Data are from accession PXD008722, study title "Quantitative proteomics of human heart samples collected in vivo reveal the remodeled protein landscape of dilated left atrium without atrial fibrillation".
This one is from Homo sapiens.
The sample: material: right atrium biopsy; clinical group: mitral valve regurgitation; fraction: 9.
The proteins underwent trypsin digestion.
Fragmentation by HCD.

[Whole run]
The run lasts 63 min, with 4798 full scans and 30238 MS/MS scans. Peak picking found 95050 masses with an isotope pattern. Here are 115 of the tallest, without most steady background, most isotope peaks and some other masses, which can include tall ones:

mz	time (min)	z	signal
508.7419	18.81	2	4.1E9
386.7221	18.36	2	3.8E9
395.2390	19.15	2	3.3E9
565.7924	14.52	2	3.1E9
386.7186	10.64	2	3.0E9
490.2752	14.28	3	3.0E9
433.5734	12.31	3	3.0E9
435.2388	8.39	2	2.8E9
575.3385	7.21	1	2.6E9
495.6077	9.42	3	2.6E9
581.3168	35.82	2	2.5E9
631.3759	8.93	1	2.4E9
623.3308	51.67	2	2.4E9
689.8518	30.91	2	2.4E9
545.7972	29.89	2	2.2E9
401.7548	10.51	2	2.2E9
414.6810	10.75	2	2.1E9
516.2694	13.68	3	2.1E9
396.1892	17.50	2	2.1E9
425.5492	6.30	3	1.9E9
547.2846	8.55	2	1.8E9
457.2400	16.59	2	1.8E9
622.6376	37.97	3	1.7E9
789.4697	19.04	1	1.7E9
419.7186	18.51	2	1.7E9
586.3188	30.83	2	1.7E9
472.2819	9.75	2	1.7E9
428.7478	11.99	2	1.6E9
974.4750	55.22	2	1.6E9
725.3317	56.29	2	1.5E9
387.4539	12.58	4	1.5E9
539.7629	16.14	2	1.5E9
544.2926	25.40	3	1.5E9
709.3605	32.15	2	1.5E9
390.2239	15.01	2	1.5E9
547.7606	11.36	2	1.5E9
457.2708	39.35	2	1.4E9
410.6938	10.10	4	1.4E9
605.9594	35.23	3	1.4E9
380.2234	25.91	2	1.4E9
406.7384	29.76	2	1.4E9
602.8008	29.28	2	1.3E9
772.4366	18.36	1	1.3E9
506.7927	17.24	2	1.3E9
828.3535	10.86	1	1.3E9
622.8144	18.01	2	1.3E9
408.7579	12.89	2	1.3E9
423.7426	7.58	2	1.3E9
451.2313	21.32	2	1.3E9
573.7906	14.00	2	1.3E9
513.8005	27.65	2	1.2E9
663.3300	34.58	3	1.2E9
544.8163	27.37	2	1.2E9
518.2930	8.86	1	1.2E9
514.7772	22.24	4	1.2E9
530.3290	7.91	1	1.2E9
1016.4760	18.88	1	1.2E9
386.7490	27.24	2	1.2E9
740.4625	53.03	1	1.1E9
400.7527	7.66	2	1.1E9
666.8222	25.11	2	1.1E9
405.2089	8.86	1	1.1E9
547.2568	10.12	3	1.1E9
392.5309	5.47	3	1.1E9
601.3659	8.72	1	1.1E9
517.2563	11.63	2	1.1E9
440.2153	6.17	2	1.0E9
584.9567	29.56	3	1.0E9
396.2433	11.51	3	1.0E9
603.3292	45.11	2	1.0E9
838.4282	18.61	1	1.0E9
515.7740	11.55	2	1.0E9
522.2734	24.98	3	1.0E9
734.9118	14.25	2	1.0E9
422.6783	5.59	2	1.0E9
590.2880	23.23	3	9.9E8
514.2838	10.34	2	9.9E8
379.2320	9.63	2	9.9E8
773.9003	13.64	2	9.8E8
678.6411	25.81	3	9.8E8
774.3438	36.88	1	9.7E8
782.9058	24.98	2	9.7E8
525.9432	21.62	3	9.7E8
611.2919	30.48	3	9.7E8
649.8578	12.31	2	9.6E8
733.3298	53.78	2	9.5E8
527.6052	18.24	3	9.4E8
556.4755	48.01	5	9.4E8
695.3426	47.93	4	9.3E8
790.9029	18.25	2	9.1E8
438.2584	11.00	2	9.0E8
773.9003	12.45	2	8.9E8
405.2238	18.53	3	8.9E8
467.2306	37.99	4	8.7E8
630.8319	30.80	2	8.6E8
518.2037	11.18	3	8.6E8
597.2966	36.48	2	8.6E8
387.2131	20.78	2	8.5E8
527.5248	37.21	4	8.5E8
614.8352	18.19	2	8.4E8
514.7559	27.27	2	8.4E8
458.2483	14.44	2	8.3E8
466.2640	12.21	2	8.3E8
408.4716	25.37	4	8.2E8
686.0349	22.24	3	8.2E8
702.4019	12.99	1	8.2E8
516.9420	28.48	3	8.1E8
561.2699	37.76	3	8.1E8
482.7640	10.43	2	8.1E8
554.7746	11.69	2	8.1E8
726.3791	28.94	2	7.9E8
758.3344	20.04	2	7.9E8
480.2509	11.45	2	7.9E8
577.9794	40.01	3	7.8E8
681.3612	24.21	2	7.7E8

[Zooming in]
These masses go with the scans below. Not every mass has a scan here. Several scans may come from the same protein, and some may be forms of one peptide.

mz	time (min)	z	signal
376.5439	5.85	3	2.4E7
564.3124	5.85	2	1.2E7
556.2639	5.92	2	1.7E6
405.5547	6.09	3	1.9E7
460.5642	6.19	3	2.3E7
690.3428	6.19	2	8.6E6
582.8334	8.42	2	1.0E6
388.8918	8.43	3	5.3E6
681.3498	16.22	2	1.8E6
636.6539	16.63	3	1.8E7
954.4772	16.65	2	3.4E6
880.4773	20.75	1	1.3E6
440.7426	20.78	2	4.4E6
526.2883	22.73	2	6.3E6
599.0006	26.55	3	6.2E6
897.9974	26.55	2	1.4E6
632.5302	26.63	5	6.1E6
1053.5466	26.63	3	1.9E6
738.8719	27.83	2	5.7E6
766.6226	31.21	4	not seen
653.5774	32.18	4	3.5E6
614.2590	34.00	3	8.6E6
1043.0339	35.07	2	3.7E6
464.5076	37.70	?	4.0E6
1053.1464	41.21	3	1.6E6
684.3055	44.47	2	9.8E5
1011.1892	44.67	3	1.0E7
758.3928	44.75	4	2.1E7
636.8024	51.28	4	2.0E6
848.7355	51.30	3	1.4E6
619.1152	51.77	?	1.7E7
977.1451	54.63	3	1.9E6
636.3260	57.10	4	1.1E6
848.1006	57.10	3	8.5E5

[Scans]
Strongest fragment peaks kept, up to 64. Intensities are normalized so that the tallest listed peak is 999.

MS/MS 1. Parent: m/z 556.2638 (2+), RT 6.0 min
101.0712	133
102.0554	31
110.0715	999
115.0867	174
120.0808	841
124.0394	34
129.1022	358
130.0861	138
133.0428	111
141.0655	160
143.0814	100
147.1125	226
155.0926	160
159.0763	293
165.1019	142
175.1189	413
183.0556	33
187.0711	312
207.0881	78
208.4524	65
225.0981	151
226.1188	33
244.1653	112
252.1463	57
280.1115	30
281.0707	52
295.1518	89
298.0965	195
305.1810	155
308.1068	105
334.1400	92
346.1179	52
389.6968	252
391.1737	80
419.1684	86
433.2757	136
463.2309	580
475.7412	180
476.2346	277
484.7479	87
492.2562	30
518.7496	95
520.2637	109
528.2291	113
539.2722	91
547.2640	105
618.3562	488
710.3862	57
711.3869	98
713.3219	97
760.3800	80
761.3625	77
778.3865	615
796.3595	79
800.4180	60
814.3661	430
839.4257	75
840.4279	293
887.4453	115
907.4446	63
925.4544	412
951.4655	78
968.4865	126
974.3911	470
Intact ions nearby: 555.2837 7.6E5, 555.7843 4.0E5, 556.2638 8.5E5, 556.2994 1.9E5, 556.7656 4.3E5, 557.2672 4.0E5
Fragment assignments: y1 +K = 147.1125; y3 +GT = 305.1810; y4 +K = 433.2757; y6 +GQ = 618.3562; y7 +C[Carbamidomethyl] = 778.3865; y7^2+ = 389.6968; y8 +F = 925.4544; y8^2+ = 463.2309; b2 +GE = 187.0711; b3 +F = 334.1400; y1-H2O = 129.1022; y1-NH3 = 130.0861; y7-H2O = 760.3800; y7-NH3 = 761.3625; y8-H2O = 907.4446; y9-H2O^2+ = 518.7496; a2 = 159.0763; int(FC[Carbamidomethyl]-CO) = 280.1115; int(FC[Carbamidomethyl]) = 308.1068; int(C[Carbamidomethyl]GQ) = 346.1179; imm Q = 101.0712; imm E = 102.0554; imm F = 120.0808; imm C(cam) = 133.0428
Call: GEFC[Carbamidomethyl]GQKGTK 99%

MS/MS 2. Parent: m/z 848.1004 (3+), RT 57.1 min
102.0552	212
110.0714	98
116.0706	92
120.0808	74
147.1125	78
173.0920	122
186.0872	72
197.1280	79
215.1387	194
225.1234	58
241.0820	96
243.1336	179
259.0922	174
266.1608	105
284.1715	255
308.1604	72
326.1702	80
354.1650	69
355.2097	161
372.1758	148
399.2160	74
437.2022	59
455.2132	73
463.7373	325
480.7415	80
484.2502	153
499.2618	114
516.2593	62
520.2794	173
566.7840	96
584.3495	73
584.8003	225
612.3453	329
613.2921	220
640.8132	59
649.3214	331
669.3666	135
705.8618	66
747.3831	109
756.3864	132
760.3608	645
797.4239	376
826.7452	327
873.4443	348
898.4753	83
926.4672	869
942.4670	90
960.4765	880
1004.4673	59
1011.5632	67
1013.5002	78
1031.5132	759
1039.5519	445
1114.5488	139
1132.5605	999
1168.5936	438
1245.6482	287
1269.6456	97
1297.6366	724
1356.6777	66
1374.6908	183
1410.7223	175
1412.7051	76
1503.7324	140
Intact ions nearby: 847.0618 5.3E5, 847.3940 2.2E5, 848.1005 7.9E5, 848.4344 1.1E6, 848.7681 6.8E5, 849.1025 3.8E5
Fragment assignments: y1 +K = 147.1125; y2 +H = 284.1715; y3 +A = 355.2097; y4 +E = 484.2502; y5 +E = 613.2921; y6 +F = 760.3608; y7 +L = 873.4443; y8 +S = 960.4765; y8^2+ = 480.7415; y9 +A = 1031.5132; y9^2+ = 516.2593; y10 +T = 1132.5605; y10^2+ = 566.7840; y11 +L = 1245.6482; y12 +E = 1374.6908; y13 +E = 1503.7324; b4 = 499.2618; b5 +L = 612.3453; b6 +G = 669.3666; b7 +Q = 797.4239; b7^2+ = 399.2160; b8 +E = 926.4672; b8^2+ = 463.7373; b9 +L = 1039.5519; b9^2+ = 520.2794; b10 +E = 1168.5936; b10^2+ = 584.8003; b11 +E = 1297.6366; b11^2+ = 649.3214; b12 +L = 1410.7223; b12^2+ = 705.8618; b13^2+ +T = 756.3864; y2-H2O = 266.1608; y8-H2O = 942.4670; y9-H2O = 1013.5002; y10-H2O = 1114.5488; y12-H2O = 1356.6777; b2-NH3^2+ = 120.0808; b11-NH3^2+ = 640.8132; b13-H2O^2+ = 747.3831; a5 = 584.3495; a8 = 898.4753; a9 = 1011.5632; a11 = 1269.6456; int(TA) = 173.0920; int(GQ) = 186.0872; int(LT-H2O) = 197.1280; int(LT) = 215.1387; int(EL-H2O) = 225.1234; int(EE-H2O) = 241.0820; int(EL) = 243.1336; int(EE) = 259.0922; int(ELE-H2O) = 354.1650; int(ELE) = 372.1758; imm E = 102.0552; imm H = 110.0714
Call: VRDQLGQELEELTASLFEEAHK 99%

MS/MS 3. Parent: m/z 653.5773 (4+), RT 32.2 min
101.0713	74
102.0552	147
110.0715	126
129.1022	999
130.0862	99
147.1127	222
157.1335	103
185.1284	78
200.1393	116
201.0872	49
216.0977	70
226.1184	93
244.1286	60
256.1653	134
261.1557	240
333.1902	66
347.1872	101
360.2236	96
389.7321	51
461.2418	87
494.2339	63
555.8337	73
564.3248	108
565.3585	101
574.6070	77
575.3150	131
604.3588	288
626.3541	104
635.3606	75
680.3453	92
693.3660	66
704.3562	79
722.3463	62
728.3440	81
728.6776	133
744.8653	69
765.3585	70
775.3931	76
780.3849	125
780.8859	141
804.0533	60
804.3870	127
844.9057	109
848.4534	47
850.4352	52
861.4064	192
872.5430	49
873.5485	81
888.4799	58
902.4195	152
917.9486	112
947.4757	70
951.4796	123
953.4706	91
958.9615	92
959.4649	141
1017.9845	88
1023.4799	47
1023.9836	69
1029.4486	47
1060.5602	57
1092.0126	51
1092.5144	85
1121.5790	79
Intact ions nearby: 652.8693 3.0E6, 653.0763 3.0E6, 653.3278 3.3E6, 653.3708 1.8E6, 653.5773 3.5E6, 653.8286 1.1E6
Fragment assignments: no ion series assigned
Call: unidentified

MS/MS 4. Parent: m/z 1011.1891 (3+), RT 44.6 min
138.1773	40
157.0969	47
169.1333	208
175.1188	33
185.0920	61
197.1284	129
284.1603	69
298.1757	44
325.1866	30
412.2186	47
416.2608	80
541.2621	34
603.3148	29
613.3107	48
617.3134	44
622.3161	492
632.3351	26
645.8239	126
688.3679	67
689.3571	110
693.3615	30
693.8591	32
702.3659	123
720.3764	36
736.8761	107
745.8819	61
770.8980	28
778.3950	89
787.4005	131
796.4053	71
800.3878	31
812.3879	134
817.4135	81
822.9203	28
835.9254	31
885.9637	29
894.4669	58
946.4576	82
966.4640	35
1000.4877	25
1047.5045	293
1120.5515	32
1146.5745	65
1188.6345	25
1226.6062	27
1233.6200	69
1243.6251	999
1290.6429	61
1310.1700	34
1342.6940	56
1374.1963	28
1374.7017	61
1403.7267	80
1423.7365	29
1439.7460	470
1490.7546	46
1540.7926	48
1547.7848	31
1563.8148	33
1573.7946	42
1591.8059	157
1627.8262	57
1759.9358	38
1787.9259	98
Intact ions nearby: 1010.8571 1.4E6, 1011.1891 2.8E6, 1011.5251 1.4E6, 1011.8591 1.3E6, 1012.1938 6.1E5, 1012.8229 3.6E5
Fragment assignments: y1 +R = 175.1188; y3 +QI = 416.2608; y5 +TD = 632.3351; y6 +G = 689.3571; y7 +Q = 817.4135; y8 +E = 946.4576; y9 +T = 1047.5045; y10 +V = 1146.5745; y11 +P = 1243.6251; y11^2+ = 622.3161; y12 +V = 1342.6940; y13 +P = 1439.7460; y13^2+ = 720.3764; y14 +T = 1540.7926; y14^2+ = 770.8980; y15 +S = 1627.8262; y25^2+ = 1310.1700; y26^2+ +Q = 1374.1963; y27^2+ +V = 1423.7365; b2 +SP = 185.0920; b3 +V = 284.1603; b4 +Q = 412.2186; b5 +E = 541.2621; b7 +DR = 812.3879; b9 +PG = 966.4640; b12 +PGL = 1233.6200; b12^2+ = 617.3134; b13 +G = 1290.6429; b13^2+ = 645.8239; b14 +L = 1403.7267; b14^2+ = 702.3659; b15 +S = 1490.7546; b15^2+ = 745.8819; b16 +T = 1591.8059; b16^2+ = 796.4053; b18 +PV = 1787.9259; b18^2+ = 894.4669; y7-NH3 = 800.3878; y11-NH3 = 1226.6062; y11-H2O^2+ = 613.3107; b14-H2O^2+ = 693.3615; b14-NH3^2+ = 693.8591; b15-H2O^2+ = 736.8761; b16-H2O = 1573.7946; b16-H2O^2+ = 787.4005; b17-H2O^2+ = 835.9254; a2 = 157.0969; a16 = 1563.8148; a18 = 1759.9358; int(PV-CO) = 169.1333; int(PV) = 197.1284; int(TPV) = 298.1757; int(PVQ) = 325.1866; y26^2+ iso1 = 1374.7017
Call: SPVQEDRPGPGLGLSTPVPVTEQGTDQIR picked at isotope +1 99%

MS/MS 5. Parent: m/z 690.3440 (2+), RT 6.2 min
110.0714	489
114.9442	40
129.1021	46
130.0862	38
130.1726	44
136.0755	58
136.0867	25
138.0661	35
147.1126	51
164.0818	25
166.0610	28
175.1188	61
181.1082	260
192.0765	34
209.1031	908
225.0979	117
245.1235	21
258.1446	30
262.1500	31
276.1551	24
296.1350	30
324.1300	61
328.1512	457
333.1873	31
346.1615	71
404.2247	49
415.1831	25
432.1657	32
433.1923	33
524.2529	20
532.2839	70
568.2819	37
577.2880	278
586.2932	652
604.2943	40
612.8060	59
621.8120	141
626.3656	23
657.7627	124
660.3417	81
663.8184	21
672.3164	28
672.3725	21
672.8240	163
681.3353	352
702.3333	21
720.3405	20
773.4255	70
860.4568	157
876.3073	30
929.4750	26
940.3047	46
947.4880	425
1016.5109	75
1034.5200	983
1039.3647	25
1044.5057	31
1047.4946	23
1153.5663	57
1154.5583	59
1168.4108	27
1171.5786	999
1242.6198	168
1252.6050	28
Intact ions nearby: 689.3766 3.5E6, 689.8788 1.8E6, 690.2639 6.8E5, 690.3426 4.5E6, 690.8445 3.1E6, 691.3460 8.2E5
Fragment assignments: y1 +R = 175.1188; y2 +S = 262.1500; y3 +A = 333.1873; y4 +A = 404.2247; y5 +Q = 532.2839; y6 +Q = 660.3417; y7 +L = 773.4255; y8 +S = 860.4568; y9 +S = 947.4880; y10 +S = 1034.5200; y11 +H = 1171.5786; y11^2+ = 586.2932; y12 +A = 1242.6198; y12^2+ = 621.8120; b2 +HA = 209.1031; b3 +H = 346.1615; b4 +S = 433.1923; b7 +SSL = 720.3405; b10 +QQA = 1047.4946; b10^2+ = 524.2529; y2-NH3 = 245.1235; y9-H2O = 929.4750; y10-H2O = 1016.5109; y11-H2O = 1153.5663; y11-NH3 = 1154.5583; y11-H2O^2+ = 577.2880; y12-H2O^2+ = 612.8060; b3-H2O = 328.1512; b4-H2O = 415.1831; b7-H2O = 702.3333; a2 = 181.1082; prec-H2O^2+ = 681.3353; int(HS) = 225.0979; int(AHS) = 296.1350; imm H = 110.0714
Call: HAHSSSLQQAASR 99%

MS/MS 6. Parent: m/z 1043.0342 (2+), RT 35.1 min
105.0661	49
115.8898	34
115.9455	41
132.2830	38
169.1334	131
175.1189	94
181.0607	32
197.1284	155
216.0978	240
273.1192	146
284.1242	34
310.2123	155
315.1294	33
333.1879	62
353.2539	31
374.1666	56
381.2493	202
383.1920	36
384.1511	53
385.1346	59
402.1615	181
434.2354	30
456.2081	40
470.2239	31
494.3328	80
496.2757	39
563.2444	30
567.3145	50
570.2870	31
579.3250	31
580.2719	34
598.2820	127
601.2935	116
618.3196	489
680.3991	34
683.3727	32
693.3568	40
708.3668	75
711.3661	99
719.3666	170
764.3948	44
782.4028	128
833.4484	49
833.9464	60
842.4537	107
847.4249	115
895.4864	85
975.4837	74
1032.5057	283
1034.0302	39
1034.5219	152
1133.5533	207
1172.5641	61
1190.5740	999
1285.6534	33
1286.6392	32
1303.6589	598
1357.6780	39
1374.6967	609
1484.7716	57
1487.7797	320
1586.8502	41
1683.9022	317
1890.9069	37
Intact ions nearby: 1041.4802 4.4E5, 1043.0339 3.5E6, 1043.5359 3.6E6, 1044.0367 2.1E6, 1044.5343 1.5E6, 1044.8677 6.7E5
Fragment assignments: y1 +R = 175.1189; y3 +SA = 333.1879; y4 +T = 434.2354; y6 +PS = 618.3196; y7 +T = 719.3666; y8 +Q = 847.4249; y9 +Q = 975.4837; y10 +G = 1032.5057; y11 +T = 1133.5533; y12 +G = 1190.5740; y13 +L = 1303.6589; y14 +A = 1374.6967; y15 +L = 1487.7797; y16 +V = 1586.8502; y17 +P = 1683.9022; y17^2+ = 842.4537; b2 +SQ = 216.0978; b3 +G = 273.1192; b4 +E = 402.1615; b6 +PV = 598.2820; b7 +L = 711.3661; b8 +A = 782.4028; b9 +L = 895.4864; y6-NH3 = 601.2935; y12-H2O = 1172.5641; y13-H2O = 1285.6534; y13-NH3 = 1286.6392; y14-NH3 = 1357.6780; y17-H2O^2+ = 833.4484; y17-NH3^2+ = 833.9464; b4-H2O = 384.1511; b4-NH3 = 385.1346; b6-H2O = 580.2719; b7-H2O = 693.3568; b8-H2O = 764.3948; a4 = 374.1666; a6 = 570.2870; a7 = 683.3727; prec-H2O^2+ = 1034.0302; prec-NH3^2+ = 1034.5219; int(PV-CO) = 169.1334; int(PV) = 197.1284; int(GEP) = 284.1242; int(PVL) = 310.2123; int(QGE) = 315.1294; int(PVLA) = 381.2493; int(GEPV) = 383.1920; int(PVLAL) = 494.3328
Call: SQGEPVLALGTGQQTPSTSAR 99%

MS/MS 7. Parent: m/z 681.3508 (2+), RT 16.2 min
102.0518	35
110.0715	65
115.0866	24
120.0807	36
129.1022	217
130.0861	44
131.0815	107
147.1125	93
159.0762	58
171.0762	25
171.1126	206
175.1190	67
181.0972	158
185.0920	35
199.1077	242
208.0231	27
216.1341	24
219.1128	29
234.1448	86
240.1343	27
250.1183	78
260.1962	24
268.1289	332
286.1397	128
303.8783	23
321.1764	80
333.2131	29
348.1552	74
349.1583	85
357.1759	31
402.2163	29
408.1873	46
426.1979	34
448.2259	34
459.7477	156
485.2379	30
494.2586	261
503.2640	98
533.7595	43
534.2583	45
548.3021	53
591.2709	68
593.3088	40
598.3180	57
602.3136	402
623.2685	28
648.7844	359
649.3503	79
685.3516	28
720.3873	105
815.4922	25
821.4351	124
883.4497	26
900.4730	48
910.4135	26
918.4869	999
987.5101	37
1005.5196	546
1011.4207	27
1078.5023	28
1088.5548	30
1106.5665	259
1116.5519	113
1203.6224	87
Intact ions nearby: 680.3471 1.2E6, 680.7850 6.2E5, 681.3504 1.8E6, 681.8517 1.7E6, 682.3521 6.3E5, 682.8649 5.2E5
Fragment assignments: y1 +K = 147.1125; y2 +S = 234.1448; y3 +S = 321.1764; y5 +NI = 548.3021; y6 +T = 649.3503; y7 +A = 720.3873; y8 +T = 821.4351; y9 +P = 918.4869; y9^2+ = 459.7477; y10 +S = 1005.5196; y10^2+ = 503.2640; y11 +T = 1106.5665; y12 +P = 1203.6224; y12^2+ = 602.3136; b2 +SA = 159.0762; b4 +PT = 357.1759; y1-H2O = 129.1022; y1-NH3 = 130.0861; y2-H2O = 216.1341; y8-H2O^2+ = 402.2163; y9-H2O = 900.4730; y10-H2O = 987.5101; y10-H2O^2+ = 494.2586; y11-H2O = 1088.5548; y12-H2O^2+ = 593.3088; b5-H2O = 426.1979; a2 = 131.0815; int(PT-CO) = 171.1126; int(PT-H2O) = 181.0972; int(SP) = 185.0920; int(PT) = 199.1077; int(PTS-H2O) = 268.1289; int(PTS) = 286.1397; int(PTATN) = 485.2379; int(PTATNI) = 598.3180
Call: SAPTSPTATNISSK 99%

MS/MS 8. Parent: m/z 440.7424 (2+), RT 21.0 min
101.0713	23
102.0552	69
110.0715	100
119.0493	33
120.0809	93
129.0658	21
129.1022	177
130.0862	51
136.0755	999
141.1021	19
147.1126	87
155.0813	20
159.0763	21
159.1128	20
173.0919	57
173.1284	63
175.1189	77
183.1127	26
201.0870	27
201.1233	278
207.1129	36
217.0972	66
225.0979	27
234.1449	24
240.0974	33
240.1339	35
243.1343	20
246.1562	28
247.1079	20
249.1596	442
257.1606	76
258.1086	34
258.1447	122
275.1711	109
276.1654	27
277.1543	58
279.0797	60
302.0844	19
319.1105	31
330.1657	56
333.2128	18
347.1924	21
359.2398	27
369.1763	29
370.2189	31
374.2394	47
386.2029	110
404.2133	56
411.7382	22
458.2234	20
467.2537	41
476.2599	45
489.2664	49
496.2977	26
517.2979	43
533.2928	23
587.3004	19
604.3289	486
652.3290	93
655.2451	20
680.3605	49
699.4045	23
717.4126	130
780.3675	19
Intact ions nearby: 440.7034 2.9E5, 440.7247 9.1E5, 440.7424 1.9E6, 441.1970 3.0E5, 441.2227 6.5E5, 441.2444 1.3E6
Fragment assignments: y1 +K = 147.1126; y2 +Q = 275.1711; y3 +E = 404.2133; y4 +L = 517.2979; y5 +S = 604.3289; y6 +L = 717.4126; b2 +YL = 277.1543; y1-H2O = 129.1022; y1-NH3 = 130.0862; y2-H2O = 257.1606; y2-NH3 = 258.1447; y3-H2O = 386.2029; y5-NH3 = 587.3004; y6-H2O = 699.4045; a2 = 249.1596; int(LS-CO) = 173.1284; int(LS-H2O) = 183.1127; int(LS) = 201.1233; int(EQ-H2O) = 240.0974; int(LE) = 243.1343; int(EQ) = 258.1086; int(SLE) = 330.1657; int(SLEQ) = 458.2234; imm Q = 101.0713; imm E = 102.0552; imm Y = 136.0755
Call: YLSLEQK 99%

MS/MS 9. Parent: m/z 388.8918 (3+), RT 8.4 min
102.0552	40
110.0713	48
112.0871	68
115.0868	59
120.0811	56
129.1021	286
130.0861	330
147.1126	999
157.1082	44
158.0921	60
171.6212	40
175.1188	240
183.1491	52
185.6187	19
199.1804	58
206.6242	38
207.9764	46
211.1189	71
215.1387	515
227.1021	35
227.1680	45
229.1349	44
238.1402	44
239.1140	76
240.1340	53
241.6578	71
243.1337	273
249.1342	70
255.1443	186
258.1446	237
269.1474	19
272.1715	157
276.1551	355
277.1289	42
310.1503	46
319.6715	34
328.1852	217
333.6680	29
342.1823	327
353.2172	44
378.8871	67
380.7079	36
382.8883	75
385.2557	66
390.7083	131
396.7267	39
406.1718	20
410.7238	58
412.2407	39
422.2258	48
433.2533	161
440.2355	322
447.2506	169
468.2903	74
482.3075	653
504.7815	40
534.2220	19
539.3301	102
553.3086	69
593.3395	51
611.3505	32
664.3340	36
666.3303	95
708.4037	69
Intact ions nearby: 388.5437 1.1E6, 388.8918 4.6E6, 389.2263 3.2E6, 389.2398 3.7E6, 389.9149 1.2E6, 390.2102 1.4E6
Fragment assignments: y1 +R = 175.1188; y2 +P = 272.1715; y3 +L = 385.2557; y4 +P = 482.3075; y4^2+ = 241.6578; y5 +E = 611.3505; y6 +P = 708.4037; y9^2+ +RGS = 504.7815; b2^2+ +RR = 157.1082; b3^2+ +G = 185.6187; b4^2+ +S = 229.1349; b6^2+ +PE = 342.1823; b7^2+ +P = 390.7083; b8^2+ +L = 447.2506; y1-NH3 = 158.0921; y2-NH3 = 255.1443; y5-H2O = 593.3395; b4-NH3 = 440.2355; b5-NH3^2+ = 269.1474; b6-NH3 = 666.3303; b6-NH3^2+ = 333.6680; prec-H2O^3+ = 382.8883; imm E = 102.0552; imm R-NH3 = 112.0871
Call: RRGSPEPLPR 99%

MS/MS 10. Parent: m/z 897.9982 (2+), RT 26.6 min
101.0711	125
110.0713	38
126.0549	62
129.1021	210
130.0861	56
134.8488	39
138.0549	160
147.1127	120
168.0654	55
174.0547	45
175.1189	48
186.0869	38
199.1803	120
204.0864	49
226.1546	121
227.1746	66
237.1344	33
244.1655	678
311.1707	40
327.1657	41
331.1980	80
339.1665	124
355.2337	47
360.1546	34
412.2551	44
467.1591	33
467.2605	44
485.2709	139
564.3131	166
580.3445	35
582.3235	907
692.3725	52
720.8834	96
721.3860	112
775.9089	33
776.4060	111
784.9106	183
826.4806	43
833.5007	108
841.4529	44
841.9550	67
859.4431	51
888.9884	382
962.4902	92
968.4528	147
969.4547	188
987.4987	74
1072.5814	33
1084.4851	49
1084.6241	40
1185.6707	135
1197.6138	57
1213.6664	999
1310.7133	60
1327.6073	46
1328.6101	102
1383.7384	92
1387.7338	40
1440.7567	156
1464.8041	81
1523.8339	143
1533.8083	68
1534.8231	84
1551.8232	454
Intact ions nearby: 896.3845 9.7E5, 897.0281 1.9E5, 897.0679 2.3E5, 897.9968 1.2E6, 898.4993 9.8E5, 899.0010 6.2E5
Fragment assignments: y1 +K = 147.1127; y2 +P = 244.1655; y3 +S = 331.1980; y5 +PG = 485.2709; y6 +P = 582.3235; y10 = 962.4902; y14 = 1383.7384; y14^2+ = 692.3725; y15 +G = 1440.7567; y15^2+ = 720.8834; y16^2+ +Q = 784.9106; y17^2+ +L = 841.4529; b2 +LL = 227.1746; b3 +Q = 355.2337; b4 +G = 412.2551; b6 +PA = 580.3445; b8 +PR = 833.5007; b11 +PPG = 1084.6241; b12 +E = 1213.6664; b13 +P = 1310.7133; b15 +PG = 1464.8041; b16 +S = 1551.8232; y1-H2O = 129.1021; y1-NH3 = 130.0861; y2-H2O = 226.1546; y5-H2O = 467.2605; y6-H2O = 564.3131; y16-H2O^2+ = 775.9089; b16-H2O = 1533.8083; a2 = 199.1803; a12 = 1185.6707; a16 = 1523.8339; prec-H2O^2+ = 888.9884; int(QG) = 186.0869; int(PPGS) = 339.1665; imm Q = 101.0711; y15^2+ iso1 = 721.3860; y17^2+ iso1 = 841.9550; b16-H2O iso1 = 1534.8231
Call: LLQGPAPRPPGEPPGSPK 99%

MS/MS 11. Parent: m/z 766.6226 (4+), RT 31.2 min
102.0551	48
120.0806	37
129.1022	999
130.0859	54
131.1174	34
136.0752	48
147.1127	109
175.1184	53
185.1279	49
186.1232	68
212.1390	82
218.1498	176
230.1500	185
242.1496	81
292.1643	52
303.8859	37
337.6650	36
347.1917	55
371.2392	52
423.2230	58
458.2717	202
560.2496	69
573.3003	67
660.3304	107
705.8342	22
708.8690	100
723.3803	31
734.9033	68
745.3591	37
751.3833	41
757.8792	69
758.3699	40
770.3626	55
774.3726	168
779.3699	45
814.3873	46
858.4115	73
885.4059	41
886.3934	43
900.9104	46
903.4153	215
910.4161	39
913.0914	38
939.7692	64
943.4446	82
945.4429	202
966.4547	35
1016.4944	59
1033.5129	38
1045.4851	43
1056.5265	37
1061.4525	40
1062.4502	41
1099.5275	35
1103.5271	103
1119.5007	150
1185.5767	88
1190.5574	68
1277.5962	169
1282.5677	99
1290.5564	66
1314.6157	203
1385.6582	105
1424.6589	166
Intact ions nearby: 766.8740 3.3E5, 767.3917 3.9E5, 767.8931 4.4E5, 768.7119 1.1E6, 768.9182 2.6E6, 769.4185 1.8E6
Fragment assignments: y1 +R = 175.1184; y3 +PV = 371.2392; y3^2+ = 186.1232; y4 +S = 458.2717; y5 +D = 573.3003; y6 +S = 660.3304; y7 +N = 774.3726; y8 +E = 903.4153; y9 +I = 1016.4944; y10 +S = 1103.5271; y11 +S = 1190.5574; y12 +S = 1277.5962; y13 +F = 1424.6589; y15^2+ +YK = 858.4115; y17^2+ +TD = 966.4547; y19^2+ +SA = 1045.4851; y25^3+ = 913.0914; y26^3+ +P = 945.4429; b2 +TK = 230.1500; y8-H2O = 885.4059; y8-NH3 = 886.3934; b2-H2O = 212.1390; int(PPLD) = 423.2230; imm E = 102.0551; imm F = 120.0806; imm Y = 136.0752
Call: TKPPLDHNASATDYKFSSSIENSDSPVR 99%

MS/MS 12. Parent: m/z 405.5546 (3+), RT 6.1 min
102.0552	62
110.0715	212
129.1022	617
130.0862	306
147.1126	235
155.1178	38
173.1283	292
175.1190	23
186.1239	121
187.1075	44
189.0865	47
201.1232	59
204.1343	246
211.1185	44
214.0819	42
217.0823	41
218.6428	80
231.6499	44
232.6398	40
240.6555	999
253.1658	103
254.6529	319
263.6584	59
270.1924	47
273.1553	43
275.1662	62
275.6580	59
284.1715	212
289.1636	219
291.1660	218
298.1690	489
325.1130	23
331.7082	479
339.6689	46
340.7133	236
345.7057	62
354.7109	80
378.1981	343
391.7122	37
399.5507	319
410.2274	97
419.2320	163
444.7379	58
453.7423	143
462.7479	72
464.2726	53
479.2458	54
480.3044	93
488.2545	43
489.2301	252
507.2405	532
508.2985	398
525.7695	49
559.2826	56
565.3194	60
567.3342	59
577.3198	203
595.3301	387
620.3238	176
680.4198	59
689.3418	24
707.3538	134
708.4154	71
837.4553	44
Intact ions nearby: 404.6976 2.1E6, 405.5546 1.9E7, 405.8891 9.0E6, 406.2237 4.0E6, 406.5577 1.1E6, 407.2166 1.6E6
Fragment assignments: y1 +K = 147.1126; y2 +G = 204.1343; y3 +S = 291.1660; y4 +S = 378.1981; y5 +E = 507.2405; y6 +I = 620.3238; y7 +S = 707.3538; b2 +LR = 270.1924; b3^2+ +T = 186.1239; b4 +H = 508.2985; b4^2+ = 254.6529; b5 +S = 595.3301; b5^2+ = 298.1690; b6 +I = 708.4154; b6^2+ = 354.7109; b7 +E = 837.4553; b7^2+ = 419.2320; b8^2+ +S = 462.7479; y1-H2O = 129.1022; y1-NH3 = 130.0862; y2-NH3 = 187.1075; y3-H2O = 273.1553; y5-H2O = 489.2301; y7-H2O = 689.3418; b2-NH3 = 253.1658; b5-H2O = 577.3198; b5-H2O^2+ = 289.1636; b6-H2O^2+ = 345.7057; b7-H2O^2+ = 410.2274; b8-H2O^2+ = 453.7423; b10-H2O^2+ = 525.7695; a4 = 480.3044; a5 = 567.3342; a6 = 680.4198; prec-H2O^3+ = 399.5507; int(SI-CO) = 173.1283; int(ES-CO) = 189.0865; int(SI) = 201.1232; int(ES) = 217.0823; imm E = 102.0552; imm H = 110.0715
Call: LRTHSIESSGK 99%

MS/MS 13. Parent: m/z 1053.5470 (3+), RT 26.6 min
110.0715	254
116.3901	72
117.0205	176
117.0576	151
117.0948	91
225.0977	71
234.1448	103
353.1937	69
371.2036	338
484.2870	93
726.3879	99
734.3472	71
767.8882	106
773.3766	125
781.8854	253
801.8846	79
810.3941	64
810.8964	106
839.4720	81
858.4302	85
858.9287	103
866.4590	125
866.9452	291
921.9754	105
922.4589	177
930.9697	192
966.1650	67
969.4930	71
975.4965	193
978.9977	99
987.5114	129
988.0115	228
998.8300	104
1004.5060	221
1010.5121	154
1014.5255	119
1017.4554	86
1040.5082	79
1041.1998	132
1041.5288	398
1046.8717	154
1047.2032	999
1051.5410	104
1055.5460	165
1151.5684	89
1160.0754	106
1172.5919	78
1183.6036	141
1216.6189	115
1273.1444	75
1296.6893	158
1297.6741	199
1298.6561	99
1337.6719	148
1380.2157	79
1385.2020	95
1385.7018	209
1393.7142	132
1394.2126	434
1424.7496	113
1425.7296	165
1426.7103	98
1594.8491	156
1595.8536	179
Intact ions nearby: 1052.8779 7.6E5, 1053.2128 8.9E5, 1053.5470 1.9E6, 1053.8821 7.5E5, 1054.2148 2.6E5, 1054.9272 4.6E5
Fragment assignments: y2 +SK = 234.1448; y3 +H = 371.2036; y4 +L = 484.2870; y6 +NQ = 726.3879; y7 +I = 839.4720; y9 +SE = 1055.5460; y10 +Q = 1183.6036; y11 +L = 1296.6893; y12 +Q = 1424.7496; y14 +GL = 1594.8491; y15^2+ +H = 866.4590; y23^2+ = 1394.2126; b8 = 1040.5082; b12^2+ = 781.8854; b13^2+ +G = 810.3941; b14^2+ +L = 866.9452; b15^2+ +Q = 930.9697; b16^2+ +L = 987.5114; b17^2+ +Q = 1051.5410; b21^2+ = 1273.1444; b23^2+ +QL = 1393.7142; y3-H2O = 353.1937; y23-NH3^2+ = 1385.7018; b9-NH3 = 1151.5684; b12-NH3^2+ = 773.3766; b13-NH3^2+ = 801.8846; b14-NH3^2+ = 858.4302; b15-NH3^2+ = 922.4589; b16-NH3^2+ = 978.9977; b23-NH3^2+ = 1385.2020; prec-H2O^3+ = 1046.8717; prec-NH3^3+ = 1047.2032; int(HS) = 225.0977; imm H = 110.0715; b13^2+ iso1 = 810.8964; b14-NH3^2+ iso1 = 858.9287; b16^2+ iso1 = 988.0115; y14 iso1 = 1595.8536
Call: QLQQQREEKEQHGLQLQSEINQLHSK picked at isotope +2 99%

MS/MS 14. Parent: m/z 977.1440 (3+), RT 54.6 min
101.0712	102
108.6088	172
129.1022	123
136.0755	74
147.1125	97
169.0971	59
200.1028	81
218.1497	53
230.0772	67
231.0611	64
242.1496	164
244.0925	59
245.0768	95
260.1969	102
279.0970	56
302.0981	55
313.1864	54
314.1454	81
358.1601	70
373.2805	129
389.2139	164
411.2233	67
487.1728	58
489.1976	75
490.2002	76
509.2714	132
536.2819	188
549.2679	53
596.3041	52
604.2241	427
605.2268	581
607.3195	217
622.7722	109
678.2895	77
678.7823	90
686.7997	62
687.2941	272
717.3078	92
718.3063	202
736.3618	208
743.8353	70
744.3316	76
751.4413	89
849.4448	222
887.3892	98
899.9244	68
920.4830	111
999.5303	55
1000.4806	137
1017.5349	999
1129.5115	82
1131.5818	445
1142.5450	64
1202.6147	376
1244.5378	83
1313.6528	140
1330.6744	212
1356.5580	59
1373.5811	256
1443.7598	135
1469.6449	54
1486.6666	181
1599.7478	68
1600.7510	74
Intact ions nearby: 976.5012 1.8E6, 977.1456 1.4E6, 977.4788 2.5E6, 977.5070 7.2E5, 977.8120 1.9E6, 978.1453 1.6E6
Fragment assignments: no ion series assigned
Call: no peptide assigned

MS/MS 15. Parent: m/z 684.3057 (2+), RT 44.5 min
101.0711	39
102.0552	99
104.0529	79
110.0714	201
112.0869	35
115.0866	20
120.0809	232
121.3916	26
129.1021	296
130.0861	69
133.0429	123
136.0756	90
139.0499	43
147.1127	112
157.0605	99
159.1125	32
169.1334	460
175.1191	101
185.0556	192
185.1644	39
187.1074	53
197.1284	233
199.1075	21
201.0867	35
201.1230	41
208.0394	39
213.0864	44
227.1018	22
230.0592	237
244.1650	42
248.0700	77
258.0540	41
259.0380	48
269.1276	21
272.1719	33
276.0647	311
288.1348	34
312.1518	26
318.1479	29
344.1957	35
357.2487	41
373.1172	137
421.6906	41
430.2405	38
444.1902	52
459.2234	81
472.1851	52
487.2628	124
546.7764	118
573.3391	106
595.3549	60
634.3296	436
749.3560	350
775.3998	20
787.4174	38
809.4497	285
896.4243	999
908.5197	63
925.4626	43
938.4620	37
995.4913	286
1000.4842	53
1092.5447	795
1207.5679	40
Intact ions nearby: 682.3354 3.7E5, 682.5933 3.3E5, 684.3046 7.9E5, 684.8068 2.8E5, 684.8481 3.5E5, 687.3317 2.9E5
Fragment assignments: y1 +R = 175.1191; y2 +P = 272.1719; y4 +TG = 430.2405; y5 +G = 487.2628; y6 +F = 634.3296; y7 +D = 749.3560; y8 +F = 896.4243; y9 +V = 995.4913; y10 +P = 1092.5447; y10^2+ = 546.7764; y11 +D = 1207.5679; b2 +C[Carbamidomethyl]D = 276.0647; b3 +P = 373.1172; b4 +V = 472.1851; b2-H2O = 258.0540; a1 = 133.0429; a2 = 248.0700; a4 = 444.1902; int(PV-CO) = 169.1334; int(PV) = 197.1284; int(DP) = 213.0864; int(PVF) = 344.1957; int(DPVF) = 459.2234; imm R-NH3 = 112.0869; imm F = 120.0809
Call: C[Carbamidomethyl]DPVFDFGTGPR 99%

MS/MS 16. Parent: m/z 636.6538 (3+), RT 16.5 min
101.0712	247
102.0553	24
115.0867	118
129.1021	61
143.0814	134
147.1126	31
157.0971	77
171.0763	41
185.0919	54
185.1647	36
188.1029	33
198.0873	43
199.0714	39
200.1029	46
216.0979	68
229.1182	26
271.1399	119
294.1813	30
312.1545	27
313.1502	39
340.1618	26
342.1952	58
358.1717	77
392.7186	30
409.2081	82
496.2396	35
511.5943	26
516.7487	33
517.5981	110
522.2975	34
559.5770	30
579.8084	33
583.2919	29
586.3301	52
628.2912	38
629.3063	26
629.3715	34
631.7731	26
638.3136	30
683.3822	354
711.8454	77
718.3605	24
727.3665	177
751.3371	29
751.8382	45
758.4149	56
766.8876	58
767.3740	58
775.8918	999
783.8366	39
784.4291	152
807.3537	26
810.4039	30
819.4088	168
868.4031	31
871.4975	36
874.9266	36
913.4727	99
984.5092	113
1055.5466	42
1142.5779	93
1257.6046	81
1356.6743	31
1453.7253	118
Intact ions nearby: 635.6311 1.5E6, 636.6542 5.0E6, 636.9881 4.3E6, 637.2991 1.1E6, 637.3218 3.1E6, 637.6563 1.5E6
Fragment assignments: y1 +K = 147.1126; y5 = 586.3301; y6 +P = 683.3822; y6^2+ = 342.1952; y7 +T = 784.4291; y7^2+ = 392.7186; y8 +E = 913.4727; y9 +A = 984.5092; y10 +A = 1055.5466; y11 +S = 1142.5779; y12 +D = 1257.6046; y12^2+ = 629.3063; y13 +V = 1356.6743; y14 +P = 1453.7253; y14^2+ = 727.3665; y15^2+ +P = 775.8918; y16^2+ +S = 819.4088; b2 +AA = 143.0814; b3 +Q = 271.1399; b4 +S = 358.1717; y1-H2O = 129.1021; y14-H2O^2+ = 718.3605; y15-H2O^2+ = 766.8876; y15-NH3^2+ = 767.3740; y16-H2O^2+ = 810.4039; y17-NH3^2+ = 874.9266; b4-H2O = 340.1618; a2 = 115.0867; int(SP-CO) = 157.0971; int(SP) = 185.0919; int(QS-CO) = 188.1029; int(QS-H2O) = 198.0873; int(AQ) = 200.1029; int(QS) = 216.0979; int(PPV) = 294.1813; int(PVD) = 312.1545; int(QSP) = 313.1502; int(PPVD) = 409.2081; int(PPVDS) = 496.2396; imm Q = 101.0712; imm E = 102.0553
Call: AAQSPPVDSAAETPPREGK 99%

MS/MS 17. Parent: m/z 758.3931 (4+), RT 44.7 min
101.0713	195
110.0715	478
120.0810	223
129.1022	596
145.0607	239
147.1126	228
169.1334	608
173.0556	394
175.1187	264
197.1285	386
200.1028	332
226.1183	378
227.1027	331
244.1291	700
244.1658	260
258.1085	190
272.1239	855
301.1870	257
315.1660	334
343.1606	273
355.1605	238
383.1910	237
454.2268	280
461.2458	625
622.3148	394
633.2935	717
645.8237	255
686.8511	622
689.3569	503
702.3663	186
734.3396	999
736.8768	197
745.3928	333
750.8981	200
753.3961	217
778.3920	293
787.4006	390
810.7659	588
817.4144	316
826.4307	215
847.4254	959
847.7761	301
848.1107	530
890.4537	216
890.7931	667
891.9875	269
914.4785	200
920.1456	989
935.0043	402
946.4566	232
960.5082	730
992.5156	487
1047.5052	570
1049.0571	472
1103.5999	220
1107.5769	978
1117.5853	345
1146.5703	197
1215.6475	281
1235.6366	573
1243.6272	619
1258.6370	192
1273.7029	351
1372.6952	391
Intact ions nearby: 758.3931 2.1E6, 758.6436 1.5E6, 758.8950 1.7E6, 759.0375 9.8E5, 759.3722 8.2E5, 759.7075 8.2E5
Fragment assignments: y1 +R = 175.1187; y6 = 689.3569; y7 +Q = 817.4144; y8 +E = 946.4566; y9 +T = 1047.5052; y10 +V = 1146.5703; y11 +P = 1243.6272; y11^2+ = 622.3148; b13^2+ = 645.8237; b14^2+ +L = 702.3663; b22^2+ = 1107.5769; b15-H2O^2+ = 736.8768; b16-H2O^2+ = 787.4006; int(PVQE) = 454.2268; imm Q = 101.0713
Call: SPVQEDRPGPGLGLSTPVPVTEQGTDQIR 90%

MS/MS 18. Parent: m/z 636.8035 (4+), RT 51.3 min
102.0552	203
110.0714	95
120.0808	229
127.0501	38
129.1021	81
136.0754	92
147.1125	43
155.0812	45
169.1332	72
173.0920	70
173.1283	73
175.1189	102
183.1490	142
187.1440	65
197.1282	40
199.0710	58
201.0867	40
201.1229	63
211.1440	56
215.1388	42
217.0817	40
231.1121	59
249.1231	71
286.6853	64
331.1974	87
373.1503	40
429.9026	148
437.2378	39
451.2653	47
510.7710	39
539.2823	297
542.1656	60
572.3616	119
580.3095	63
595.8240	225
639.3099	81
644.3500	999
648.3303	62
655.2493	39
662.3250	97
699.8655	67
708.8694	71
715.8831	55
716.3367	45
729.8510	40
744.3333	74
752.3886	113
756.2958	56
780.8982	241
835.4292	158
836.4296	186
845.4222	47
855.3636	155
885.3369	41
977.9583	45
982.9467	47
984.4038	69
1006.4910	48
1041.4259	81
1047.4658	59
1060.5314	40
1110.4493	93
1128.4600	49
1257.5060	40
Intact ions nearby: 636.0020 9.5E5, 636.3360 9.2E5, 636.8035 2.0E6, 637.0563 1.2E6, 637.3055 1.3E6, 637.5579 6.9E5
Fragment assignments: y1 +R = 175.1189; y5 = 572.3616; y5^2+ = 286.6853; y7^2+ +WD = 437.2378; y8^2+ +F = 510.7710; y9^2+ +G = 539.2823; y10^2+ +L = 595.8240; y11^2+ +P = 644.3500; y11^3+ = 429.9026; y12^2+ +E = 708.8694; y13^2+ +S = 752.3886; y14^2+ +G = 780.8982; y15^2+ +E = 845.4222; y17^2+ +C[Carbamidomethyl]D = 982.9467; y18^2+ +E = 1047.4658; y19^3+ +H = 744.3333; b2 +VT = 201.1229; b4 +IH = 451.2653; b5 +E = 580.3095; b7 +C[Carbamidomethyl]D = 855.3636; b8 +E = 984.4038; b9 +G = 1041.4259; b10 +S = 1128.4600; b11 +E = 1257.5060; y9-NH3 = 1060.5314; y12-H2O^2+ = 699.8655; b10-H2O = 1110.4493; a2 = 173.1283; int(PL-CO) = 183.1490; int(TI-CO) = 187.1440; int(TI-H2O) = 197.1282; int(SE-H2O) = 199.0710; int(PL) = 211.1440; int(TI) = 215.1388; int(SE) = 217.0817; int(WDA) = 373.1503; int(HEC[Carbamidomethyl]D) = 542.1656; int(PLGFWD) = 716.3367; imm E = 102.0552; imm H = 110.0714; imm F = 120.0808
Call: VTIHEC[Carbamidomethyl]DEGSEPLGFWDALGRR 99%

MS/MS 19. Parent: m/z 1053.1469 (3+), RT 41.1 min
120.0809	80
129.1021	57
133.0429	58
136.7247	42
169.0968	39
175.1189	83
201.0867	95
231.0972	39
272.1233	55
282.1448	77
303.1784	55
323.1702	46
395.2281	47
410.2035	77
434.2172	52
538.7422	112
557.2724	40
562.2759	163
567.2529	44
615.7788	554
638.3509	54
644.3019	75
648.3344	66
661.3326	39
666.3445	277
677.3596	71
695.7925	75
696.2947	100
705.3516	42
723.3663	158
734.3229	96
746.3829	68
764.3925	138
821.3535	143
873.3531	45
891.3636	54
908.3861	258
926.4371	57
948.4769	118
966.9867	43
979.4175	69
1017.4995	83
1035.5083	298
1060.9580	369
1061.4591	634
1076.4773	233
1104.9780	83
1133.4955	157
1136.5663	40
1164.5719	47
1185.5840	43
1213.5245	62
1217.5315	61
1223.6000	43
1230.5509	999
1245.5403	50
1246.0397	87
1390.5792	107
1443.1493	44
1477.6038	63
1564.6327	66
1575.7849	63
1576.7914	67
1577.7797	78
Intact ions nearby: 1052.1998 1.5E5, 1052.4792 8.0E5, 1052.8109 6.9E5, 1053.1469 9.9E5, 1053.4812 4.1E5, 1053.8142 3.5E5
Fragment assignments: y1 +R = 175.1189; y2 +Q = 303.1784; y3 +M = 434.2172; y4 +Q = 562.2759; y6 +GD = 734.3229; y7 +S = 821.3535; y8 +S = 908.3861; y9 +A = 979.4175; y10 +P = 1076.4773; y10^2+ = 538.7422; y11 +G = 1133.4955; y11^2+ = 567.2529; y12 +P = 1230.5509; y12^2+ = 615.7788; y13 +C[Carbamidomethyl] = 1390.5792; y13^2+ = 695.7925; y14 +S = 1477.6038; y15 +S = 1564.6327; y20^2+ = 1060.9580; y25^2+ = 1245.5403; b2 +AE = 201.0867; b3 +A = 272.1233; b7 = 666.3445; b8 +G = 723.3663; b11 +PGA = 948.4769; b12 +S = 1035.5083; y8-NH3 = 891.3636; y12-NH3 = 1213.5245; b7-H2O = 648.3344; b8-H2O = 705.3516; b12-H2O = 1017.4995; a7 = 638.3509; int(AP) = 169.0968; int(PPS) = 282.1448; int(PGPA) = 323.1702; int(PPSL) = 395.2281; int(PPSQ) = 410.2035; int(PPSQF) = 557.2724; int(PPSQFS) = 644.3019; imm F = 120.0809; imm C(cam) = 133.0429; y13^2+ iso1 = 696.2947; y20^2+ iso1 = 1061.4591; y25^2+ iso1 = 1246.0397
Call: AEAPPSLGPGASPPSQFSSC[Carbamidomethyl]PGPASSGDQMQR picked at isotope +2 99%

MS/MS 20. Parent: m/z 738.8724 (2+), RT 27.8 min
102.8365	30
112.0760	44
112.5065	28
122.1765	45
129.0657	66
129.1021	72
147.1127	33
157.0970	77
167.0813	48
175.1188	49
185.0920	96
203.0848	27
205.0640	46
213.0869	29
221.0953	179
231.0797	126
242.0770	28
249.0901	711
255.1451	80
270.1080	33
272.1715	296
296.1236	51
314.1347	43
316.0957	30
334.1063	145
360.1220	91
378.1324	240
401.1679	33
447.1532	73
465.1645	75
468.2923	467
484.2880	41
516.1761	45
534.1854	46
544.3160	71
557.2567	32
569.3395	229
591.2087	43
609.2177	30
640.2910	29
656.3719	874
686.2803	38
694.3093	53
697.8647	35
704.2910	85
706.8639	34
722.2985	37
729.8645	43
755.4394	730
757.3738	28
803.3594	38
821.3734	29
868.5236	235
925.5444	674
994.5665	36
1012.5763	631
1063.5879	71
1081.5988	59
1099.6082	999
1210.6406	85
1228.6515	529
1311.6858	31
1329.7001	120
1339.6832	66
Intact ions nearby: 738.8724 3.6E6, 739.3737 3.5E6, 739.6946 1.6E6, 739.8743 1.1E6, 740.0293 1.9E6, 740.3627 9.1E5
Fragment assignments: y1 +R = 175.1188; y2 +P = 272.1715; y4 +PV = 468.2923; y5 +T = 569.3395; y6 +S = 656.3719; y7 +V = 755.4394; y8 +L = 868.5236; y9 +G = 925.5444; y10 +S = 1012.5763; y11 +S = 1099.6082; y12 +E = 1228.6515; y13 +T = 1329.7001; b2 +M[Oxidation]T = 249.0901; b3 +E = 378.1324; b4 +S = 465.1645; b6 +SG = 609.2177; b7 +L = 722.2985; b8 +V = 821.3734; y2-NH3 = 255.1451; y10-H2O = 994.5665; y11-H2O = 1081.5988; y12-H2O = 1210.6406; y13-H2O = 1311.6858; b2-CH4SO = 185.0920; b2-H2O = 231.0797; b3-CH4SO = 314.1347; b3-H2O = 360.1220; b4-CH4SO = 401.1679; b4-H2O = 447.1532; b5-H2O = 534.1854; b6-H2O = 591.2087; b7-H2O = 704.2910; b8-CH4SO = 757.3738; b8-H2O = 803.3594; a2 = 221.0953; a7 = 694.3093; prec-H2O^2+ = 729.8645
Call: M[Oxidation]TESSGLVSTPVPR 99%

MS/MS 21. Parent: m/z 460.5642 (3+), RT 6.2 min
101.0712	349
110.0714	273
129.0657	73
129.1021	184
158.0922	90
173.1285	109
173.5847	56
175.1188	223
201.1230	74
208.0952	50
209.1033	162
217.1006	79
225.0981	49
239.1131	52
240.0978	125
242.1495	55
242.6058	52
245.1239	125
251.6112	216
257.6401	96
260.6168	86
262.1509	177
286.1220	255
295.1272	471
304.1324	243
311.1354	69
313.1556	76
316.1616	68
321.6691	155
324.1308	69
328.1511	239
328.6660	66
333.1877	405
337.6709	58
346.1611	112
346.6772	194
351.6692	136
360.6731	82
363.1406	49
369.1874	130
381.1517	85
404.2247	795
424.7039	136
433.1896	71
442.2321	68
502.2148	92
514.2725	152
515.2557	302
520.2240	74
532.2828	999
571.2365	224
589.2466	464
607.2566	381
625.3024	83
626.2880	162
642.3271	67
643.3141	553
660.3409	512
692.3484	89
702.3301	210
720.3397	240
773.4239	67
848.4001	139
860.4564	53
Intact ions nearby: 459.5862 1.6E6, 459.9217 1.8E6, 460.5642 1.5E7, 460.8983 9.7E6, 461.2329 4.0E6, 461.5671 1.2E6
Same neutral mass as scan 5, in a different charge state and at about the same time. Shared peaks include scan 5's y1, y2, y3, y4, y5, y6, y7 and y8.
Fragment assignments: y1 +R = 175.1188; y2 +S = 262.1509; y3 +A = 333.1877; y4 +A = 404.2247; y5 +Q = 532.2828; y6 +Q = 660.3409; y7 +L = 773.4239; y8 +S = 860.4564; b2 +HA = 209.1033; b3 +H = 346.1611; b3^2+ = 173.5847; b4 +S = 433.1896; b4^2+ = 217.1006; b5 +S = 520.2240; b5^2+ = 260.6168; b6 +S = 607.2566; b6^2+ = 304.1324; b7 +L = 720.3397; b7^2+ = 360.6731; b8 +Q = 848.4001; b8^2+ = 424.7039; y1-NH3 = 158.0922; y2-NH3 = 245.1239; y3-NH3 = 316.1616; y5-H2O = 514.2725; y5-NH3 = 515.2557; y5-H2O^2+ = 257.6401; y6-H2O = 642.3271; y6-NH3 = 643.3141; y6-H2O^2+ = 321.6691; b3-H2O = 328.1511; b4-H2O^2+ = 208.0952; b5-H2O = 502.2148; b5-H2O^2+ = 251.6112; b6-H2O = 589.2466; b6-H2O^2+ = 295.1272; b7-H2O = 702.3301; b7-H2O^2+ = 351.6692; a7 = 692.3484; int(SL-CO) = 173.1285; int(SL) = 201.1230; int(HS) = 225.0981; int(LQ) = 242.1495; imm Q = 101.0712; imm H = 110.0714
Call: HAHSSSLQQAASR 99%

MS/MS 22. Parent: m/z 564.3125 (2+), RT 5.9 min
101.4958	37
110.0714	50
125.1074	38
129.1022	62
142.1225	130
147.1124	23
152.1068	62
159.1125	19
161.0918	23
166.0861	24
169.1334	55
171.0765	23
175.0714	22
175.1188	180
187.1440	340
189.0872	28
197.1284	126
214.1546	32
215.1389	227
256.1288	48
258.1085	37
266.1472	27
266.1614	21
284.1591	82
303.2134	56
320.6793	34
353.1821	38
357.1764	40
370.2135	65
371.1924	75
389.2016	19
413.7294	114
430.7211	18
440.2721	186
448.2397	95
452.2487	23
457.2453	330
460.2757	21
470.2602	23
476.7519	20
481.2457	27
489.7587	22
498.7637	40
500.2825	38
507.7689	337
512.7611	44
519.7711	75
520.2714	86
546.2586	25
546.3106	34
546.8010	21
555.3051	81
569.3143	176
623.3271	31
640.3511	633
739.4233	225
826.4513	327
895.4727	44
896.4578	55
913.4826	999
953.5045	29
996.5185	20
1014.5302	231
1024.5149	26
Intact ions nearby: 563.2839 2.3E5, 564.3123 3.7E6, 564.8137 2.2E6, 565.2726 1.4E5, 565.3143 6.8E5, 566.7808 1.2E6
Fragment assignments: y1 +R = 175.1188; y2 +K = 303.2134; y3 +H = 440.2721; y4 +E = 569.3143; y5 +A = 640.3511; y5^2+ = 320.6793; y6 +V = 739.4233; y6^2+ = 370.2135; y7 +S = 826.4513; y7^2+ = 413.7294; y8 +S = 913.4826; y8^2+ = 457.2453; y9 +T = 1014.5302; y9^2+ = 507.7689; b2 +LT = 215.1389; b4 +SS = 389.2016; b9 = 953.5045; y5-NH3 = 623.3271; y8-H2O = 895.4727; y8-NH3 = 896.4578; y8-H2O^2+ = 448.2397; y9-H2O = 996.5185; y9-H2O^2+ = 498.7637; b2-H2O = 197.1284; b3-H2O = 284.1591; b4-H2O = 371.1924; b5-H2O = 470.2602; a2 = 187.1440; prec-H2O^2+ = 555.3051; int(TS-CO) = 161.0918; int(TS-H2O) = 171.0765; int(SS) = 175.0714; int(TS) = 189.0872; int(HK) = 266.1614; imm H = 110.0714
Call: LTSSVAEHKR 99%

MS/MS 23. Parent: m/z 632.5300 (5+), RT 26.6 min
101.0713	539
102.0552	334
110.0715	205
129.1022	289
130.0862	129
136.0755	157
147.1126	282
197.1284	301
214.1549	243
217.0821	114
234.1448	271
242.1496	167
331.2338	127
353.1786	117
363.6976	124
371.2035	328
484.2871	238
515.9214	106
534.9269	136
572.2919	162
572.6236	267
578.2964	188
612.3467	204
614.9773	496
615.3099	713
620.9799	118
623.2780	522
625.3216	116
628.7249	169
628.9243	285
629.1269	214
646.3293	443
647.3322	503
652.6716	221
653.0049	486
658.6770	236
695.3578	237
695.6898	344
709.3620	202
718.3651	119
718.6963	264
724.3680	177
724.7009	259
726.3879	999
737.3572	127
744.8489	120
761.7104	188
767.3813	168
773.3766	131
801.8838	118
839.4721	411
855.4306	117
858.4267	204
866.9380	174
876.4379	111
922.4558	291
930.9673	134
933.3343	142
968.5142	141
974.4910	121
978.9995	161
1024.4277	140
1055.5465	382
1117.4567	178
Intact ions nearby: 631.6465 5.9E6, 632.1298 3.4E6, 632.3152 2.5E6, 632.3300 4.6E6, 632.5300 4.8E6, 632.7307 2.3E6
Fragment assignments: y1 +K = 147.1126; y2 +S = 234.1448; y3 +H = 371.2035; y4 +L = 484.2871; y5 +Q = 612.3467; y6 +N = 726.3879; y6^2+ = 363.6976; y7 +I = 839.4721; y8 +E = 968.5142; y9 +S = 1055.5465; b2 +QL = 242.1496; b14^2+ = 866.9380; b14^3+ = 578.2964; b15^2+ +Q = 930.9673; b15^3+ = 620.9799; b16^3+ +L = 658.6770; y1-H2O = 129.1022; y1-NH3 = 130.0862; y6-NH3 = 709.3620; b3-NH3 = 353.1786; b13-NH3^2+ = 801.8838; b14-NH3^2+ = 858.4267; b15-NH3^2+ = 922.4558; b16-NH3^2+ = 978.9995; a1 = 101.0713; a2 = 214.1549; prec-NH3^5+ = 628.7249; int(SE) = 217.0821; imm E = 102.0552; imm H = 110.0715; prec-NH3^5+ iso1 = 628.9243; prec-NH3^5+ iso2 = 629.1269
Call: QLQQQREEKEQHGLQLQSEINQLHSK picked at isotope +2 99%

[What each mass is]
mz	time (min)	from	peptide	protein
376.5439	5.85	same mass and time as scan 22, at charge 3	LTSSVAEHKR	SVIL
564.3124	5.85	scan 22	LTSSVAEHKR	SVIL
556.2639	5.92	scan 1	GEFC[Carbamidomethyl]GQKGTK	SLC44A2
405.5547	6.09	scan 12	LRTHSIESSGK	MAP2K4
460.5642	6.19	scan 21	HAHSSSLQQAASR	SVIL
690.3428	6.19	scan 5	HAHSSSLQQAASR	SVIL
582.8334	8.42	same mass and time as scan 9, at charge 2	RRGSPEPLPR	PERM1
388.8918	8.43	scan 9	RRGSPEPLPR	PERM1
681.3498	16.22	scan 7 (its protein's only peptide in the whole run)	SAPTSPTATNISSK	PEAK1 (rests on one peptide)
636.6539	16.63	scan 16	AAQSPPVDSAAETPPREGK	HSPB3
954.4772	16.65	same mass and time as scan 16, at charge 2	AAQSPPVDSAAETPPREGK	HSPB3
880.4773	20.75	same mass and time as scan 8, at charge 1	YLSLEQK	EEA1
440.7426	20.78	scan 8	YLSLEQK	EEA1
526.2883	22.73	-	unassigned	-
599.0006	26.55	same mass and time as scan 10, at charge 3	LLQGPAPRPPGEPPGSPK	PERM1
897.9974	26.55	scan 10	LLQGPAPRPPGEPPGSPK	PERM1
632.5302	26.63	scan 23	QLQQQREEKEQHGLQLQSEINQLHSK picked at isotope +2	EEA1
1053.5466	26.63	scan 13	QLQQQREEKEQHGLQLQSEINQLHSK picked at isotope +2	EEA1
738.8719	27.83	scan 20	M[Oxidation]TESSGLVSTPVPR	PERM1
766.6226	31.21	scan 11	TKPPLDHNASATDYKFSSSIENSDSPVR	SVIL
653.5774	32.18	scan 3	unassigned	-
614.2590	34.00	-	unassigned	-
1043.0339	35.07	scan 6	SQGEPVLALGTGQQTPSTSAR	PERM1
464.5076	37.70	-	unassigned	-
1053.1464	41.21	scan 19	AEAPPSLGPGASPPSQFSSC[Carbamidomethyl]PGPASSGDQMQR picked at isotope +2	PERM1
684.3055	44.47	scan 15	C[Carbamidomethyl]DPVFDFGTGPR	EIF2A
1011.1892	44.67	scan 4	SPVQEDRPGPGLGLSTPVPVTEQGTDQIR picked at isotope +1	PERM1
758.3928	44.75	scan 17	SPVQEDRPGPGLGLSTPVPVTEQGTDQIR	PERM1
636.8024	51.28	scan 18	VTIHEC[Carbamidomethyl]DEGSEPLGFWDALGRR	SVIL
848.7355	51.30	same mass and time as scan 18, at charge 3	VTIHEC[Carbamidomethyl]DEGSEPLGFWDALGRR	SVIL
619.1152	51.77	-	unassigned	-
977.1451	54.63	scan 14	unassigned	-
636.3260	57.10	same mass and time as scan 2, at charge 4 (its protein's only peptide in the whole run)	VRDQLGQELEELTASLFEEAHK	RAB3IP (rests on one peptide)
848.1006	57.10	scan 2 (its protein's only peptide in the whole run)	VRDQLGQELEELTASLFEEAHK	RAB3IP (rests on one peptide)

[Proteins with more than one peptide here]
- Scans 4, 6, 9, 10, 17, 19 and 20: 6 peptides of PGC-1 and ERR-induced regulator in muscle protein 1 (PERM1, Q5SV97). These scans cover residues 88-158, 242-270, 438-451 and 630-639 of its 790 residues.
- Scans 5, 11, 18, 21 and 22: 4 peptides of Supervillin (SVIL, O95425). These scans cover residues 248-260, 896-923, 1341-1350 and 1961-1982 of its 2214 residues.
- Scans 8, 13 and 23: 2 peptides of Early endosome antigen 1 (EEA1, Q15075). These scans cover residues 397-422 and 718-724 of its 1411 residues.